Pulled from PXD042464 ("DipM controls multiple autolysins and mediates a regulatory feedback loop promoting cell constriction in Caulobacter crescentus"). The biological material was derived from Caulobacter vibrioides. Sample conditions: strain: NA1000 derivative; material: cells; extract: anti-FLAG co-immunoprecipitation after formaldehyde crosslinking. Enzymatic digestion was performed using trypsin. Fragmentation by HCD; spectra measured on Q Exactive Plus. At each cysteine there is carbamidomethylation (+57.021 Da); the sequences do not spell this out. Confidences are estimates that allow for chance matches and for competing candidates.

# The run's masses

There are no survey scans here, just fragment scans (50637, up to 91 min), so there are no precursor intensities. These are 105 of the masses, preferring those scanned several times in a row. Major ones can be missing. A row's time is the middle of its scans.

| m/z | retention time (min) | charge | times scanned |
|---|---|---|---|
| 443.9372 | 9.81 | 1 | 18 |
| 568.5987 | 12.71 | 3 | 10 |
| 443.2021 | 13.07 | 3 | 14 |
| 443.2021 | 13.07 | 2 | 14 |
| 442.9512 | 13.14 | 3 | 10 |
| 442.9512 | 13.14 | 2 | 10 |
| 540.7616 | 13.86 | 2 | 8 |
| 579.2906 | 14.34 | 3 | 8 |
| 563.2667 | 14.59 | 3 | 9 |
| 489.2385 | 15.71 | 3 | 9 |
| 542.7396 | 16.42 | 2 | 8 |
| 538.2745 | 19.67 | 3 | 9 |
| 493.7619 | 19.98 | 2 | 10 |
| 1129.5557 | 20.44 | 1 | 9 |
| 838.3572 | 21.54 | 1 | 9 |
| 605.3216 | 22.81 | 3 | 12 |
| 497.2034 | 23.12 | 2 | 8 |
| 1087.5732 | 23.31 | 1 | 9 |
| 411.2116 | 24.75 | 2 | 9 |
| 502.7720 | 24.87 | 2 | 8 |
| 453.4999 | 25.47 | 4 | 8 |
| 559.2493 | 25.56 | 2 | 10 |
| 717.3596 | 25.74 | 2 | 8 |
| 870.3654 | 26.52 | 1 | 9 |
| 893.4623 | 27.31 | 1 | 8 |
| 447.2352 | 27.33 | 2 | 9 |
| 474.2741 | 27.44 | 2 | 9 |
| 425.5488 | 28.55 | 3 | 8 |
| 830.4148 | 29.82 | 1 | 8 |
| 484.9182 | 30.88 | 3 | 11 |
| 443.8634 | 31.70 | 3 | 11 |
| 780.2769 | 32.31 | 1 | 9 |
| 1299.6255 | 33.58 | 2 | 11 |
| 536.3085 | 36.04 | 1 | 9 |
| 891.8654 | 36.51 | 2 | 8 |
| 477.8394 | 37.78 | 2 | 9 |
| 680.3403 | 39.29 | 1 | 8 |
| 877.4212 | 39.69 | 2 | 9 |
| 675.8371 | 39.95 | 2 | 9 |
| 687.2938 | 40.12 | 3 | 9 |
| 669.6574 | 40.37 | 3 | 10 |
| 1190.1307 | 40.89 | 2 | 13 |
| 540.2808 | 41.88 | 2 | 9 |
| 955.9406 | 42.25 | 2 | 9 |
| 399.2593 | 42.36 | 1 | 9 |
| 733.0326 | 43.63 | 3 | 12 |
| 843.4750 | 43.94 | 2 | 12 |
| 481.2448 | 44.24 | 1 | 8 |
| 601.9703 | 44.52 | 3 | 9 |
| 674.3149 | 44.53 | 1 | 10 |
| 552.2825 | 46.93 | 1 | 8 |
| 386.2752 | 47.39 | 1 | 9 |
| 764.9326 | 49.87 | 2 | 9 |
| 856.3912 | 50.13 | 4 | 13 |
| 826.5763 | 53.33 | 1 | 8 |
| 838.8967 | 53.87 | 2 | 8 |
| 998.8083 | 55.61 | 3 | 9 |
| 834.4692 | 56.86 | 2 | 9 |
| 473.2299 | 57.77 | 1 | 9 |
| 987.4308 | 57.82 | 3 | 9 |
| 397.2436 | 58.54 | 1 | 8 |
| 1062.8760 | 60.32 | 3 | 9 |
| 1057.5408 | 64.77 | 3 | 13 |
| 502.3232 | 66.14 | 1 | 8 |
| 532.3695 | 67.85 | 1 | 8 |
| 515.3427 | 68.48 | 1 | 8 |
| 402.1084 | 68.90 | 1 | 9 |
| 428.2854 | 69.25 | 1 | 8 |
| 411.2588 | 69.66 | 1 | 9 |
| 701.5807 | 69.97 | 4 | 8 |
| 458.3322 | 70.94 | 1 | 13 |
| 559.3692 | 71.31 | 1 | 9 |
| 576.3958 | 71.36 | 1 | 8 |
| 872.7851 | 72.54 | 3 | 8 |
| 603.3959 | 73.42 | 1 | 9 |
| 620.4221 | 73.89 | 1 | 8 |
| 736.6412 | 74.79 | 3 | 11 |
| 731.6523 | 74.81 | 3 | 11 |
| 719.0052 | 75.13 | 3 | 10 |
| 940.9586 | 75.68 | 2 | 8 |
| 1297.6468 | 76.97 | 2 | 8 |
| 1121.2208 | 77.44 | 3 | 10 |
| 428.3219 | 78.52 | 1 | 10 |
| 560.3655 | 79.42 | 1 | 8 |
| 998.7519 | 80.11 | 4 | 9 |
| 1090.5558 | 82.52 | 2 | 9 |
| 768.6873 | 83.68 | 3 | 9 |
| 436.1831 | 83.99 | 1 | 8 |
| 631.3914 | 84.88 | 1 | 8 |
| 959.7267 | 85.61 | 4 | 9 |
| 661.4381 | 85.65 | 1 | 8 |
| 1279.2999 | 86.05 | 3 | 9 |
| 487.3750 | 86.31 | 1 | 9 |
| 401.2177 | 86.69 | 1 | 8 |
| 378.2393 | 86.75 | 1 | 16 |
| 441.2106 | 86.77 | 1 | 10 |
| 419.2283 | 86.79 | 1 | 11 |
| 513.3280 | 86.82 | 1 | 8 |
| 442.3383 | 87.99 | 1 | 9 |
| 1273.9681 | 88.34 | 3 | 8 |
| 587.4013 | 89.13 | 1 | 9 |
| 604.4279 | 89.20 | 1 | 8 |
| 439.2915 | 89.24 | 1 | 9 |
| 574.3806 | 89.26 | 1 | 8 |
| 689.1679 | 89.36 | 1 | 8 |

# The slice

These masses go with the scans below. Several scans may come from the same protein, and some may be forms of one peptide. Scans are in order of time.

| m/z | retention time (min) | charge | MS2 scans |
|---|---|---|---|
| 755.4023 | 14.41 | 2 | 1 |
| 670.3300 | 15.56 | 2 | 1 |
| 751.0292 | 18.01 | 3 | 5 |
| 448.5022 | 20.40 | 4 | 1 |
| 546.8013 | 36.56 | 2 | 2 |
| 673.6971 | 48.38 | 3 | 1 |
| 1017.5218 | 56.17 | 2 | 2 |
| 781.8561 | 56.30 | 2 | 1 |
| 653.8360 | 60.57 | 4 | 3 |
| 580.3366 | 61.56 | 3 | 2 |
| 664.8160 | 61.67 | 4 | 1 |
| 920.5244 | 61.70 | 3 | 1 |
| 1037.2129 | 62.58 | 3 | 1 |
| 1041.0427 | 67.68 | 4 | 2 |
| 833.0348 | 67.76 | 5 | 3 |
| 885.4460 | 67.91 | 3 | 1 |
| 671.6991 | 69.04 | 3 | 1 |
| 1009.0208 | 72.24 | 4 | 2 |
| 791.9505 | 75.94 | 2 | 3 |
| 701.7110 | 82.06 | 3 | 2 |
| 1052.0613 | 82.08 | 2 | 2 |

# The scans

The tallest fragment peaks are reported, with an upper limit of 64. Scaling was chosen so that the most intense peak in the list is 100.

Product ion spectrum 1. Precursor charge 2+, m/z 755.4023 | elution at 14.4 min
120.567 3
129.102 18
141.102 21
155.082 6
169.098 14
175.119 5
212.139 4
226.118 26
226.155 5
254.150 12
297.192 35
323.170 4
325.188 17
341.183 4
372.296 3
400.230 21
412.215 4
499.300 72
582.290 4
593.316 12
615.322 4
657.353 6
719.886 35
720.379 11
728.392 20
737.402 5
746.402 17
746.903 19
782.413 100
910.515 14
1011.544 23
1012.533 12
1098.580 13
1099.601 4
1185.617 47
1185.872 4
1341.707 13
Ranked matches:
  APGVSSTKPADVPAGR	secure
Source protein: YceI-family periplasmic protein (CCNA_03503, A0A0H3CBR8)
Marked peaks:
* 175.119 = y1
* 400.230 = y4
* 499.300 = y5
* 782.413 = y8
* 910.515 = y9
* 1011.544 = y10
* 1098.580 = y11
* 1185.617 = y12
* 593.316 = y12²⁺
* 1341.707 = y14
* 719.886 = y15²⁺
* 169.098 = b2
* 226.118 = b3
* 325.188 = b4
* 412.215 = b5
* 728.392 = b8
* 582.290 = b7-H2O
* 141.102 = a2
* 297.192 = a4
* 746.402 = p-H2O²⁺
* 746.903 = p-NH3²⁺
* 155.082 = PG internal
* 226.155 = KP internal
* 254.150 = PGV internal
* 341.183 = PGVS internal

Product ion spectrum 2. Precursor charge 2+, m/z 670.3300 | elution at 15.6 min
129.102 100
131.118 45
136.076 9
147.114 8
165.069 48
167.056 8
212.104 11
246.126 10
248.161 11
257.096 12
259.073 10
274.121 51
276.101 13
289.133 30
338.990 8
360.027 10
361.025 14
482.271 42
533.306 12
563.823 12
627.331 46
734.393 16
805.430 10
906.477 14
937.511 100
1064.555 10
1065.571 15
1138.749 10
Ranked matches:
  M[Oxidation]QSATASSLNSVK	probable
Source protein: Flagellin FljL (fljL, P18914)
Marked peaks:
* 147.114 = y1
* 734.393 = y7
* 805.430 = y8
* 906.477 = y9
* 1064.555 = y11
* 276.101 = b2
* 129.102 = y1-H2O
* 259.073 = b2-NH3

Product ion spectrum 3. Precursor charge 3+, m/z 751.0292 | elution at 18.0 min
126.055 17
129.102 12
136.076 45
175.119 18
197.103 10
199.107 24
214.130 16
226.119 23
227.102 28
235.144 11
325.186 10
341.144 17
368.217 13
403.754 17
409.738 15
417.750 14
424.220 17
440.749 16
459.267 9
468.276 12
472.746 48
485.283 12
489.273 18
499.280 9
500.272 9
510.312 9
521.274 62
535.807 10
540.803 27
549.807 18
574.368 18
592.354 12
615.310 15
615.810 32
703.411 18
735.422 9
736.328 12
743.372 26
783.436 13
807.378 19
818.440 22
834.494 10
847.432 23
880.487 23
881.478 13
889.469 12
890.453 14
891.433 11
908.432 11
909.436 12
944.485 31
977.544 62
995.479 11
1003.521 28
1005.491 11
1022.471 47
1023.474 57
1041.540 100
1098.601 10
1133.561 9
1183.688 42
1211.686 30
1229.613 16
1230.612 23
Ranked matches:
  YREVMGATNPENADEGTIRK	probable
Source protein: Nucleoside diphosphate kinase (ndk, B8GW43)
Marked peaks:
* 574.368 = y5
* 703.411 = y6
* 818.440 = y7
* 889.469 = y8
* 1003.521 = y9
* 1229.613 = y11
* 615.310 = y11²⁺
* 807.378 = b7
* 908.432 = b8
* 1022.471 = b9
* 129.102 = y1-H2O
* 136.076 = Imm-Y
* 909.436 = b8 iso1
* 1023.474 = b9 iso1
* 1230.612 = y11 iso1
Probable co-eluting peptide: GRPKAPQVYTIPPPKEQM[Oxidation]AK (3+), giving b2 214.130, b5 510.312, b7 735.422, b8 834.494, y7 847.432, y8 944.485, y9 1041.540, b10 1098.601, b11 1211.686

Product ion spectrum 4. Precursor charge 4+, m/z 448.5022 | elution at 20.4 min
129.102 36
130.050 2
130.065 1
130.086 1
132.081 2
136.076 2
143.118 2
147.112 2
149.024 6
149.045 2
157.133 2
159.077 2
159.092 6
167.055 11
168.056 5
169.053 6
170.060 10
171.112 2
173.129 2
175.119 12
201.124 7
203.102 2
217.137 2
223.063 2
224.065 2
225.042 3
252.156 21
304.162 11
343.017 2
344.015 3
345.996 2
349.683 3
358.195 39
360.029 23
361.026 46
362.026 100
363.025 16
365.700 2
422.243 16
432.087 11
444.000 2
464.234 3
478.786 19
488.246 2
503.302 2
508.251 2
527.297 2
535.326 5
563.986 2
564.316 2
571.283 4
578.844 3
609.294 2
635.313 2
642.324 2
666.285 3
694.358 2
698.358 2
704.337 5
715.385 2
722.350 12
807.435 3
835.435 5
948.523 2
Ranked matches:
  TERTFSIIKPDATRR	secure
Source protein: Nucleoside diphosphate kinase (ndk, B8GW43)
Marked peaks:
* 175.119 = y1
* 503.302 = y4
* 252.156 = y4²⁺
* 715.385 = y6
* 358.195 = y6²⁺
* 422.243 = y7²⁺
* 478.786 = y8²⁺
* 535.326 = y9²⁺
* 578.844 = y10²⁺
* 563.986 = y14³⁺
* 488.246 = b4
* 635.313 = b5
* 722.350 = b6
* 835.435 = b7
* 948.523 = b8
* 698.358 = y6-NH3
* 349.683 = y6-NH3²⁺
* 704.337 = b6-H2O
* 203.102 = a2
* 807.435 = a7
* 444.000 = p-H2O⁴⁺
* 564.316 = y14³⁺ iso1

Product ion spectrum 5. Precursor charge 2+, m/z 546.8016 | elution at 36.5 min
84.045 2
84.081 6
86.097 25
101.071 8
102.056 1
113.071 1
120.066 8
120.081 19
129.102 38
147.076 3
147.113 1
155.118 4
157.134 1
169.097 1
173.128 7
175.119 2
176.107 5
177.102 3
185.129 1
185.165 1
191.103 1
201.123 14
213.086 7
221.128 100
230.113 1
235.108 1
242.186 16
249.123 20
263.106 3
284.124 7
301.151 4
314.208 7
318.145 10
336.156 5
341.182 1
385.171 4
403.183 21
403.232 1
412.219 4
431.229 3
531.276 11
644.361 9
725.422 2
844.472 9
Ranked matches:
  TFSIIKPDAT	secure
Source protein: Nucleoside diphosphate kinase (ndk, B8GW43)
Marked peaks:
* 120.066 = y1
* 191.103 = y2
* 403.183 = y4
* 531.276 = y5
* 644.361 = y6
* 844.472 = y8
* 249.123 = b2
* 336.156 = b3
* 102.056 = y1-H2O
* 385.171 = y4-H2O
* 318.145 = b3-H2O
* 431.229 = b4-H2O
* 221.128 = a2
* 173.128 = SI-CO internal
* 201.123 = SI internal
* 213.086 = PD internal
* 235.108 = FS internal
* 242.186 = IK internal
* 284.124 = PDA internal
* 314.208 = SII internal
* 341.182 = KPD internal
* 412.219 = KPDA internal
* 84.081 = Imm-K-NH3
* 86.097 = Imm-L/I
* 120.081 = Imm-F

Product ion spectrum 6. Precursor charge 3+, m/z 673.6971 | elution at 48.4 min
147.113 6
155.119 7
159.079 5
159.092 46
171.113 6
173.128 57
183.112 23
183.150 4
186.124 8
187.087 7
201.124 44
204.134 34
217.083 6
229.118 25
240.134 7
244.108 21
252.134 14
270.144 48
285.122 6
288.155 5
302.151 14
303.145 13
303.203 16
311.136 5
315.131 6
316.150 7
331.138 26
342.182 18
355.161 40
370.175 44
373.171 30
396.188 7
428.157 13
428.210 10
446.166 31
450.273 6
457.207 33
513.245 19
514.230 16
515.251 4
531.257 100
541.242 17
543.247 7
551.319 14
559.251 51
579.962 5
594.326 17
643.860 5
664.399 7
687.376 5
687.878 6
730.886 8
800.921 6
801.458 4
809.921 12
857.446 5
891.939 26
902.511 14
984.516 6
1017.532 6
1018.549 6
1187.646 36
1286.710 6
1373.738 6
Ranked matches:
  LSSLGTSSVGLDTHLTFVGK	secure
Source protein: Flagellin FljL (fljL, P18914)
Marked peaks:
* 147.113 = y1
* 204.134 = y2
* 303.203 = y3
* 450.273 = y4
* 551.319 = y5
* 664.399 = y6
* 801.458 = y7
* 902.511 = y8
* 1017.532 = y9
* 1187.646 = y11
* 594.326 = y11²⁺
* 1286.710 = y12
* 643.860 = y12²⁺
* 1373.738 = y13
* 687.376 = y13²⁺
* 730.886 = y14²⁺
* 809.921 = y16²⁺
* 201.124 = b2
* 288.155 = b3
* 186.124 = y2-H2O
* 800.921 = y16-H2O²⁺
* 183.112 = b2-H2O
* 270.144 = b3-H2O
* 173.128 = a2
* 687.878 = y13²⁺ iso1

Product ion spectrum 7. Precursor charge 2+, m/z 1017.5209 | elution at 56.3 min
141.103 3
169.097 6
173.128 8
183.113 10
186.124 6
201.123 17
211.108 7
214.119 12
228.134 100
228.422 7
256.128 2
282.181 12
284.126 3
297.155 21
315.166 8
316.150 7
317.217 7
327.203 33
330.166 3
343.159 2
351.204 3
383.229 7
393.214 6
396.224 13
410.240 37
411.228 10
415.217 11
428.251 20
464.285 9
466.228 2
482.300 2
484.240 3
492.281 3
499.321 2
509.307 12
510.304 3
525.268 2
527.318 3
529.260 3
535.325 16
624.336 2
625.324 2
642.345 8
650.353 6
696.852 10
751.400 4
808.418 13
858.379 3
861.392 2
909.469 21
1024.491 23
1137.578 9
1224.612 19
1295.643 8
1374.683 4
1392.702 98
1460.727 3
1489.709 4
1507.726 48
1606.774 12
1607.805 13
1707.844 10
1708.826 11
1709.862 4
Ranked matches:
  INVTVDPASIDTGTDAFGLK	secure
Source protein: YceI-family periplasmic protein (CCNA_03503, A0A0H3CBR8)
Marked peaks:
* 317.217 = y3
* 464.285 = y4
* 535.325 = y5
* 650.353 = y6
* 751.400 = y7
* 808.418 = y8
* 909.469 = y9
* 1024.491 = y10
* 1137.578 = y11
* 1224.612 = y12
* 1295.643 = y13
* 1392.702 = y14
* 696.852 = y14²⁺
* 1507.726 = y15
* 1707.844 = y17
* 228.134 = b2
* 327.203 = b3
* 428.251 = b4
* 527.318 = b5
* 642.345 = b6
* 1374.683 = y14-H2O
* 1489.709 = y15-H2O
* 211.108 = b2-NH3
* 410.240 = b4-H2O
* 411.228 = b4-NH3
* 509.307 = b5-H2O
* 624.336 = b6-H2O
* 625.324 = b6-NH3
* 499.321 = a5
* 141.103 = PA-CO internal
* 169.097 = PA internal
* 173.128 = VT-CO internal
* 183.113 = VT-H2O internal
* 186.124 = NV-CO internal
* 201.123 = VT internal
* 214.119 = NV internal
* 256.128 = PAS internal
* 284.126 = DPA internal
* 297.155 = NVT-H2O internal
* 315.166 = NVT internal
* 316.150 = TVD internal
* 330.166 = IDT internal
* 415.217 = VTVD internal
* 484.240 = PASID internal

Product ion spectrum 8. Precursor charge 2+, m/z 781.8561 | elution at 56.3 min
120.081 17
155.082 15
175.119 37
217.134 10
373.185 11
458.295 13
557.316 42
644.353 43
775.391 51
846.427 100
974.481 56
Ranked matches:
  DGDGPFQAMSPWVR	probable
Source protein: DUF4139 domain-containing protein (CCNA_01089, A0A0H3C7A5)
Marked peaks:
* 175.119 = y1
* 557.316 = y4
* 644.353 = y5
* 775.391 = y6
* 846.427 = y7
* 974.481 = y8
* 155.082 = GP internal
* 373.185 = PFQ internal
* 120.081 = Imm-F

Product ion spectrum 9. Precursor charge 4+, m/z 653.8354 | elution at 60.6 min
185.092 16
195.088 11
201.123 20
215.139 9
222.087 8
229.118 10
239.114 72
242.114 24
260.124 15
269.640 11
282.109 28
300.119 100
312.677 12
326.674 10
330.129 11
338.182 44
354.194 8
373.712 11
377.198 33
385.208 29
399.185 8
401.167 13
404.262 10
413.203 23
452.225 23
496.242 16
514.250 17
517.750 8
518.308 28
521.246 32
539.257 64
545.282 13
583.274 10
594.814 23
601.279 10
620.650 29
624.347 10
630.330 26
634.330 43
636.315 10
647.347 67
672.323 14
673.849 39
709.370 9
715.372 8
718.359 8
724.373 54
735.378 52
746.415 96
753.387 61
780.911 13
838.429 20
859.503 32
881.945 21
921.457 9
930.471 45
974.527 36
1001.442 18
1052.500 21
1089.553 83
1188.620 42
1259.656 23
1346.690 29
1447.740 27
Ranked matches:
  THVNSLTPSDITSAVDDIVENTKR	secure
Source protein: DUF883 domain-containing protein (CCNA_03579, A0A0H3CDR1)
Marked peaks:
* 404.262 = y3
* 518.308 = y4
* 647.347 = y5
* 746.415 = y6
* 373.712 = y6²⁺
* 859.503 = y7
* 974.527 = y8
* 1089.553 = y9
* 545.282 = y9²⁺
* 1188.620 = y10
* 594.814 = y10²⁺
* 1259.656 = y11
* 630.330 = y11²⁺
* 1346.690 = y12
* 673.849 = y12²⁺
* 1447.740 = y13
* 724.373 = y13²⁺
* 780.911 = y14²⁺
* 838.429 = y15²⁺
* 881.945 = y16²⁺
* 930.471 = y17²⁺
* 620.650 = y17³⁺
* 239.114 = b2
* 338.182 = b3
* 452.225 = b4
* 539.257 = b5
* 326.674 = b6²⁺
* 753.387 = b7
* 377.198 = b7²⁺
* 1052.500 = b10
* 715.372 = y13-H2O²⁺
* 921.457 = y17-H2O²⁺
* 521.246 = b5-H2O
* 634.330 = b6-H2O
* 735.378 = b7-H2O
* 517.750 = b10-H2O²⁺
* 185.092 = PS internal
* 201.123 = SL internal
* 215.139 = LT internal
* 229.118 = DI internal
* 242.114 = TSA-H2O internal
* 260.124 = TSA internal
* 282.109 = PSD-H2O internal
* 300.119 = PSD internal
* 330.129 = VDD internal
* 401.167 = TPSD internal
* 413.203 = PSDI internal
* 514.250 = PSDIT internal
* 601.279 = PSDITS internal

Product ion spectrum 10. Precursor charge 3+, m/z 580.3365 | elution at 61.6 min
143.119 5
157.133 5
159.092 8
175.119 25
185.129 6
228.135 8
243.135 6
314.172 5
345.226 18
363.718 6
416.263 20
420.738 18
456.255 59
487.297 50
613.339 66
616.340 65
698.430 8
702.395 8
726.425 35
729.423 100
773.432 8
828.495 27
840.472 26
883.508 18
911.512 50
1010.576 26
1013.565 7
Ranked matches:
  RNLTGAINAVIEAAGLR	secure
Source protein: Nucleoside diphosphate kinase (ndk, B8GW43)
Marked peaks:
* 175.119 = y1
* 345.226 = y3
* 416.263 = y4
* 487.297 = y5
* 616.340 = y6
* 729.423 = y7
* 828.495 = y8
* 1013.565 = y10
* 613.339 = b6
* 726.425 = b7
* 363.718 = b7²⁺
* 840.472 = b8
* 420.738 = b8²⁺
* 911.512 = b9
* 456.255 = b9²⁺
* 1010.576 = b10
* 698.430 = a7
* 883.508 = a9
* 157.133 = AI-CO internal
* 185.129 = AI internal
* 228.135 = NL internal
* 243.135 = IE internal
* 314.172 = IEA internal

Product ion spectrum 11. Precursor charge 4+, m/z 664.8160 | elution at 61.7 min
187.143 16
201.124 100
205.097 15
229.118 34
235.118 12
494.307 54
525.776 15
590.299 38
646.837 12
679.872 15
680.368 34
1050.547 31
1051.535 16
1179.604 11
Ranked matches:
  DLFGFEYEDFTLEGYQAHPHIK	uncertain
Source protein: Thymidylate synthase (thyA, Q9A6H0), if the peptide is right
Marked peaks:
* 494.307 = y4
* 1050.547 = y9
* 525.776 = y9²⁺
* 590.299 = y10²⁺
* 646.837 = y11²⁺
* 229.118 = b2
* 201.124 = a2
* 205.097 = FG internal
* 235.118 = HP internal

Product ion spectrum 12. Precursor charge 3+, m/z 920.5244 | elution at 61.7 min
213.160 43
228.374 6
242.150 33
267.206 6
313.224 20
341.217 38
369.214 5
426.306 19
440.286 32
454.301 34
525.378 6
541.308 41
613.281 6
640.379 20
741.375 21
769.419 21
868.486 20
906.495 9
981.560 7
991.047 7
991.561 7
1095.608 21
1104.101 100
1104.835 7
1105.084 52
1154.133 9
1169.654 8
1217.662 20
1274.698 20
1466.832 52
Ranked matches:
  LVLGAVPEGLTDKPSLSTIVEVPAPTR	probable
Source protein: DUF4139 domain-containing protein (CCNA_01089, A0A0H3C7A5)
Marked peaks:
* 541.308 = y5
* 640.379 = y6
* 769.419 = y7
* 868.486 = y8
* 981.560 = y9
* 1169.654 = y11
* 1466.832 = y14
* 991.047 = y19²⁺
* 1104.101 = y21²⁺
* 1217.662 = y24²⁺
* 213.160 = b2
* 454.301 = b5
* 426.306 = a5
* 242.150 = LGA internal
* 341.217 = VLGA internal
* 613.281 = PEGLTD internal

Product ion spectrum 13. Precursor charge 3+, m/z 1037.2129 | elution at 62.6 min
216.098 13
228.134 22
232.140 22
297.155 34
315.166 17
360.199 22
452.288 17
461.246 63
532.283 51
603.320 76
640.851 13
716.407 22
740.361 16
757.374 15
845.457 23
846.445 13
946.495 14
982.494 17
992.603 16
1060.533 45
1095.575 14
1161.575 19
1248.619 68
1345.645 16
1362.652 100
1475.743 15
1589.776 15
Ranked matches:
  LNSINTNPGALLALQNLNSTNTELAATQGR	secure
Source protein: Flagellin FljL (fljL, P18914)
Marked peaks:
* 232.140 = y2
* 360.199 = y3
* 461.246 = y4
* 532.283 = y5
* 603.320 = y6
* 716.407 = y7
* 845.457 = y8
* 946.495 = y9
* 1060.533 = y10
* 1161.575 = y11
* 1248.619 = y12
* 1362.652 = y13
* 1475.743 = y14
* 1589.776 = y15
* 228.134 = b2
* 315.166 = b3
* 757.374 = b7
* 982.494 = b10
* 1095.575 = b11
* 1345.645 = y13-NH3
* 297.155 = b3-H2O
* 740.361 = b7-NH3
* 216.098 = NT internal
* 452.288 = PGALL internal

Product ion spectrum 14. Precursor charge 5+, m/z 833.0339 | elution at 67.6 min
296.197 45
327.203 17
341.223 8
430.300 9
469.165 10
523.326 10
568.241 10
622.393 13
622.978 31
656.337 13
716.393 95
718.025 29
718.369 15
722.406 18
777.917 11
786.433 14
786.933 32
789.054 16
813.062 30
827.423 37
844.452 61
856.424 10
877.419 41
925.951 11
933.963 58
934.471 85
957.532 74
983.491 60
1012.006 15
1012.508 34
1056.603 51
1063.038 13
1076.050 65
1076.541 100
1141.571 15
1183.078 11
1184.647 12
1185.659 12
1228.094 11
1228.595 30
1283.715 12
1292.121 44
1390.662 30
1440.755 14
Ranked matches:
  KFYEVHAERPFYGELVGQMTAEPVVVQVLQGDNAVLK	probable
Source protein: Nucleoside diphosphate kinase (ndk, B8GW43)
Marked peaks:
* 430.300 = y4
* 716.393 = y7
* 844.452 = y8
* 957.532 = y9
* 1056.603 = y10
* 1184.647 = y11
* 1283.715 = y12
* 877.419 = b14²⁺
* 933.963 = b15²⁺
* 622.978 = b15³⁺
* 983.491 = b16²⁺
* 1012.006 = b17²⁺
* 1076.050 = b18²⁺
* 1141.571 = b19²⁺
* 1292.121 = b22²⁺
* 827.423 = y8-NH3
* 1183.078 = b20-H2O²⁺
* 296.197 = PVV internal
* 327.203 = VVQ internal
* 523.326 = PVVVQ internal
* 622.393 = PVVVQV internal
* 934.471 = b15²⁺ iso1
* 1012.508 = b17²⁺ iso1
* 1185.659 = y11 iso1

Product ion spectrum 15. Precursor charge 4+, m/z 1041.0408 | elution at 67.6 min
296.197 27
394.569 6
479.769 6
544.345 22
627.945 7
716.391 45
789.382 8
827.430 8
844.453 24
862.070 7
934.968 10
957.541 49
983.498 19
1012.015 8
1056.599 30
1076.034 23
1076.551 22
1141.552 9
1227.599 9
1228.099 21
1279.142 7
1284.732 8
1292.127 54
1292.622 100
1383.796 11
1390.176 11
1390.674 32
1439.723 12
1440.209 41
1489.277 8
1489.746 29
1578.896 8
The same neutral mass as scan 14, in a different charge state and at about the same time. Shared peaks include scan 14's b17²⁺, b18²⁺, b19²⁺, b22²⁺, y7, y8, y9 and y10.
Ranked matches:
  KFYEVHAERPFYGELVGQMTAEPVVVQVLQGDNAVLK	probable
Source protein: Nucleoside diphosphate kinase (ndk, B8GW43)
Marked peaks:
* 544.345 = y5
* 716.391 = y7
* 844.453 = y8
* 957.541 = y9
* 1056.599 = y10
* 1578.896 = y15
* 983.498 = b16²⁺
* 1012.015 = b17²⁺
* 1076.034 = b18²⁺
* 1141.552 = b19²⁺
* 1227.599 = b21²⁺
* 1292.127 = b22²⁺
* 1390.176 = b24²⁺
* 1439.723 = b25²⁺
* 1489.277 = b26²⁺
* 827.430 = y8-NH3
* 296.197 = PVV internal
* 1228.099 = b21²⁺ iso1
* 1292.622 = b22²⁺ iso1
* 1390.674 = b24²⁺ iso1

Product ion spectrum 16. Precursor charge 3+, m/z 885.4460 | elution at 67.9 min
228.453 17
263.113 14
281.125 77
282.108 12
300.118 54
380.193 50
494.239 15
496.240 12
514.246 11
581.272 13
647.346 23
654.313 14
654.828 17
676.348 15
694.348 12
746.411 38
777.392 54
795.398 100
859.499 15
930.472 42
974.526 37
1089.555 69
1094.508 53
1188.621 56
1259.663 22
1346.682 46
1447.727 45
Compared with scan 9, the neutral mass is about 42.00 Da heavier. The peaks in common include that scan's y7, y8, y9, y10, y11, y12, y13 and y17²⁺. Shifted by that mass: that scan's b2 to 281.125, b3 to 380.193, b4 to 494.239, b5 to 581.272, b7 to 795.398.
Ranked matches:
  [Acetyl]-THVNSLTPSDITSAVDDIVENTKR	secure
Source protein: DUF883 domain-containing protein (CCNA_03579, A0A0H3CDR1)
Marked peaks:
* 647.346 = y5
* 746.411 = y6
* 859.499 = y7
* 974.526 = y8
* 1089.555 = y9
* 1188.621 = y10
* 1259.663 = y11
* 1346.682 = y12
* 1447.727 = y13
* 930.472 = y17²⁺
* 281.125 = b2
* 380.193 = b3
* 494.239 = b4
* 581.272 = b5
* 694.348 = b6
* 795.398 = b7
* 1094.508 = b10
* 654.828 = b12²⁺
* 263.113 = b2-H2O
* 676.348 = b6-H2O
* 777.392 = b7-H2O
* 282.108 = PSD-H2O internal
* 300.118 = PSD internal

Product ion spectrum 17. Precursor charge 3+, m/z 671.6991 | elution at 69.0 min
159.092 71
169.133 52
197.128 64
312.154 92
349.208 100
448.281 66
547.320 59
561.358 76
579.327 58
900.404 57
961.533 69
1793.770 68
Ranked matches:
  VATSPESLAPVDWVLVTTK	probable
Source protein: 2-dehydropantoate 2-reductase (CC_0261, Q9ABG6)
Marked peaks:
* 349.208 = y3
* 448.281 = y4
* 561.358 = y5
* 961.533 = y8
* 579.327 = y10²⁺
* 169.133 = PV-CO internal
* 197.128 = PV internal
* 312.154 = PVD internal
* 159.092 = Imm-W

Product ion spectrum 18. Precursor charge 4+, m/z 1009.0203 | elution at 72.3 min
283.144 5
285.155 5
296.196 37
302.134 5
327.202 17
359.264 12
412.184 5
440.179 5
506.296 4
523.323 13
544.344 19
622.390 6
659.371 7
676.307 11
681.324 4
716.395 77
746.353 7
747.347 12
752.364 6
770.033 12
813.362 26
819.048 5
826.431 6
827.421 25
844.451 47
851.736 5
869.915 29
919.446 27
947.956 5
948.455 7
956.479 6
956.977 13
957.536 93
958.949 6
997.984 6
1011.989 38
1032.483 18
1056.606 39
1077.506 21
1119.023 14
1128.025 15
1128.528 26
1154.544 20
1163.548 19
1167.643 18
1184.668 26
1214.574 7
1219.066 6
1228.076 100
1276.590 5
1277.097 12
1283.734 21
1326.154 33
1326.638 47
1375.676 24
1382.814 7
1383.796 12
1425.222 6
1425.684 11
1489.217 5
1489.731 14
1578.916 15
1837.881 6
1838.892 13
Against scan 14, the neutral mass is about 128.08 Da lighter. The peaks in common include that scan's y7, y8, y9, y10, y11 and y12. Shifted by that mass, divided by the ion's charge: scan 14's b14²⁺ to 813.362 (b13²⁺ here), b15²⁺ to 869.915 (b14²⁺ here), b16²⁺ to 919.446 (b15²⁺ here), b17²⁺ to 947.956 (b16²⁺ here), b18²⁺ to 1011.989 (b17²⁺ here).
Ranked matches:
  FYEVHAERPFYGELVGQMTAEPVVVQVLQGDNAVLK	secure
Source protein: Nucleoside diphosphate kinase (ndk, B8GW43)
Marked peaks:
* 359.264 = y3
* 544.344 = y5
* 659.371 = y6
* 716.395 = y7
* 844.451 = y8
* 957.536 = y9
* 1056.606 = y10
* 1184.668 = y11
* 1283.734 = y12
* 1382.814 = y13
* 1578.916 = y15
* 440.179 = b3
* 676.307 = b5
* 747.347 = b6
* 1032.483 = b8
* 1276.590 = b10
* 813.362 = b13²⁺
* 869.915 = b14²⁺
* 1837.881 = b15
* 919.446 = b15²⁺
* 947.956 = b16²⁺
* 1011.989 = b17²⁺
* 1077.506 = b18²⁺
* 1128.025 = b19²⁺
* 752.364 = b19³⁺
* 1163.548 = b20²⁺
* 1228.076 = b21²⁺
* 819.048 = b21³⁺
* 1326.154 = b23²⁺
* 1375.676 = b24²⁺
* 1425.222 = b25²⁺
* 1489.217 = b26²⁺
* 826.431 = y8-H2O
* 827.421 = y8-NH3
* 1167.643 = y11-NH3
* 1119.023 = b19-H2O²⁺
* 1154.544 = b20-H2O²⁺
* 1219.066 = b21-H2O²⁺
* 283.144 = a2
* 412.184 = a3
* 285.155 = VGQ internal
* 296.196 = PVV internal
* 302.134 = TAE internal
* 327.202 = VVQ internal
* 523.323 = PVVVQ internal
* 622.390 = PVVVQV internal
* 948.455 = b16²⁺ iso1
* 1128.528 = b19²⁺ iso1
* 1489.731 = b26²⁺ iso1
* 1838.892 = b15 iso1

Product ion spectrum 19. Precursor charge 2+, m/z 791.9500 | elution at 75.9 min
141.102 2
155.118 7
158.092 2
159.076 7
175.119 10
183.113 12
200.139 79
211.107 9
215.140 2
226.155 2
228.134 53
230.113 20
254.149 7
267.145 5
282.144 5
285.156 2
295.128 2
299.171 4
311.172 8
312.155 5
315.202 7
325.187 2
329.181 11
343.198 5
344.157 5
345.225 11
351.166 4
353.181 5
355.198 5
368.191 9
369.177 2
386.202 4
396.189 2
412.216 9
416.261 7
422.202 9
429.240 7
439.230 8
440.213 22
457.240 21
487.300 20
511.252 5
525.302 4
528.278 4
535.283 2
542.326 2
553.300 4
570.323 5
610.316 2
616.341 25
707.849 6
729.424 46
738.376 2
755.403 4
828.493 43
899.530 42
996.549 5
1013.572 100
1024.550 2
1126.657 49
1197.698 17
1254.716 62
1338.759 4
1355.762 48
Compared with scan 10, this peptide measures about 156.10 Da lighter. The peaks in common include that scan's y1, y3, y4, y5, y6, y7, y8 and y10. Shifted by that mass: scan 10's b6 to 457.240 (b5 here), b7 to 570.323 (b6 here), b9 to 755.403 (b8 here).
Ranked matches:
  NLTGAINAVIEAAGLR	secure
Source protein: Nucleoside diphosphate kinase (ndk, B8GW43)
Marked peaks:
* 175.119 = y1
* 345.225 = y3
* 416.261 = y4
* 487.300 = y5
* 616.341 = y6
* 729.424 = y7
* 828.493 = y8
* 899.530 = y9
* 1013.572 = y10
* 1126.657 = y11
* 1197.698 = y12
* 1254.716 = y13
* 1355.762 = y14
* 228.134 = b2
* 329.181 = b3
* 386.202 = b4
* 457.240 = b5
* 570.323 = b6
* 755.403 = b8
* 158.092 = y1-NH3
* 996.549 = y10-NH3
* 211.107 = b2-NH3
* 311.172 = b3-H2O
* 312.155 = b3-NH3
* 368.191 = b4-H2O
* 369.177 = b4-NH3
* 439.230 = b5-H2O
* 440.213 = b5-NH3
* 553.300 = b6-NH3
* 738.376 = b8-NH3
* 200.139 = a2
* 542.326 = a6
* 159.076 = TG internal
* 215.140 = LT internal
* 230.113 = TGA internal
* 285.156 = NAV internal
* 299.171 = AIN internal
* 343.198 = LTGA internal

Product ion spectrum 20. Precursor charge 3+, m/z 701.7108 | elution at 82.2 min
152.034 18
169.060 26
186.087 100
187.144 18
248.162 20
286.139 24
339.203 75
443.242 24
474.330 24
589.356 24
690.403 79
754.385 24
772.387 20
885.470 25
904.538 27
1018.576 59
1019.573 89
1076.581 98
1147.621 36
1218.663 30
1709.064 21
Ranked matches:
  GQSTIDVALAAGDTITDLLTK	secure
Source protein: Flagellin FljL (fljL, P18914)
Marked peaks:
* 248.162 = y2
* 474.330 = y4
* 589.356 = y5
* 690.403 = y6
* 904.538 = y8
* 1019.573 = y9
* 1076.581 = y10
* 1147.621 = y11
* 1218.663 = y12
* 186.087 = b2
* 772.387 = b8
* 885.470 = b9
* 169.060 = b2-NH3
* 286.139 = DVA internal

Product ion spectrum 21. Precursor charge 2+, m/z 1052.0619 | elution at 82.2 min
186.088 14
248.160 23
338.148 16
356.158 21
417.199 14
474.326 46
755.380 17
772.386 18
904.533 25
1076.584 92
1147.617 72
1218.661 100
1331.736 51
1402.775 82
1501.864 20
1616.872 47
The same neutral mass as scan 20, in a different charge state and at about the same time. Shared peaks include that scan's b2, b8, y2, y4, y8, y10, y11 and y12.
Ranked matches:
  GQSTIDVALAAGDTITDLLTK	secure
Source protein: Flagellin FljL (fljL, P18914)
Marked peaks:
* 248.160 = y2
* 474.326 = y4
* 904.533 = y8
* 1076.584 = y10
* 1147.617 = y11
* 1218.661 = y12
* 1331.736 = y13
* 1402.775 = y14
* 1501.864 = y15
* 1616.872 = y16
* 186.088 = b2
* 772.386 = b8
* 356.158 = b4-H2O
* 417.199 = STID internal

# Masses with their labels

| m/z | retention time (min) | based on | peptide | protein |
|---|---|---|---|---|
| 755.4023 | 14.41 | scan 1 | APGVSSTKPADVPAGR | YceI-family periplasmic protein (A0A0H3CBR8) |
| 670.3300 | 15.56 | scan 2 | M[Oxidation]QSATASSLNSVK | fljL |
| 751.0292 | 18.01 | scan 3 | YREVMGATNPENADEGTIRK | ndk |
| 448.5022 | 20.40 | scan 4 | TERTFSIIKPDATRR | ndk |
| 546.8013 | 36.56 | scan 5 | TFSIIKPDAT | ndk |
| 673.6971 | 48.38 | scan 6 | LSSLGTSSVGLDTHLTFVGK | fljL |
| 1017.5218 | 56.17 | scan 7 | INVTVDPASIDTGTDAFGLK | YceI-family periplasmic protein (A0A0H3CBR8) |
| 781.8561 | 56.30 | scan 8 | DGDGPFQAMSPWVR | DUF4139 domain-containing protein (A0A0H3C7A5) |
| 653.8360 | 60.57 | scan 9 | THVNSLTPSDITSAVDDIVENTKR | DUF883 domain-containing protein (A0A0H3CDR1) |
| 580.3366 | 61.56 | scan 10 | RNLTGAINAVIEAAGLR | ndk |
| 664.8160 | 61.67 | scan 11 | DLFGFEYEDFTLEGYQAHPHIK (uncertain) | thyA, if the peptide is right |
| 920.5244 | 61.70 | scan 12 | LVLGAVPEGLTDKPSLSTIVEVPAPTR | DUF4139 domain-containing protein (A0A0H3C7A5) |
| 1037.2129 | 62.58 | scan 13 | LNSINTNPGALLALQNLNSTNTELAATQGR | fljL |
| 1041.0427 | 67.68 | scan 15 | KFYEVHAERPFYGELVGQMTAEPVVVQVLQGDNAVLK | ndk |
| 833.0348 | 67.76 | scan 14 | KFYEVHAERPFYGELVGQMTAEPVVVQVLQGDNAVLK | ndk |
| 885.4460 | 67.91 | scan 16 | [Acetyl]-THVNSLTPSDITSAVDDIVENTKR | DUF883 domain-containing protein (A0A0H3CDR1) |
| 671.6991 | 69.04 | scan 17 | VATSPESLAPVDWVLVTTK | CC_0261 |
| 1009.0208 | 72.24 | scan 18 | FYEVHAERPFYGELVGQMTAEPVVVQVLQGDNAVLK | ndk |
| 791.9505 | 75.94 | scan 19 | NLTGAINAVIEAAGLR | ndk |
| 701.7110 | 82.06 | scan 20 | GQSTIDVALAAGDTITDLLTK | fljL |
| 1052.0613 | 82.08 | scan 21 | GQSTIDVALAAGDTITDLLTK | fljL |

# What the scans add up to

- Scans 1 and 7: 2 peptides of YceI-family periplasmic protein (CCNA_03503, A0A0H3CBR8). These scans cover residues 28-43 and 88-107 of its 213 residues.
- Scans 2, 6, 13, 20 and 21: 4 peptides of Flagellin FljL (fljL, P18914). These scans cover residues 2-31, 53-65, 71-91 and 200-219 of its 273 residues.
- Scans 3, 4, 5, 10, 14, 15, 18 and 19: 7 peptides of Nucleoside diphosphate kinase (ndk, B8GW43). These scans cover residues 2-32 and 48-104 of its 139 residues.
- Scans 8 and 12: 2 peptides of DUF4139 domain-containing protein (CCNA_01089, A0A0H3C7A5). These scans cover residues 74-87 and 206-232 of its 563 residues.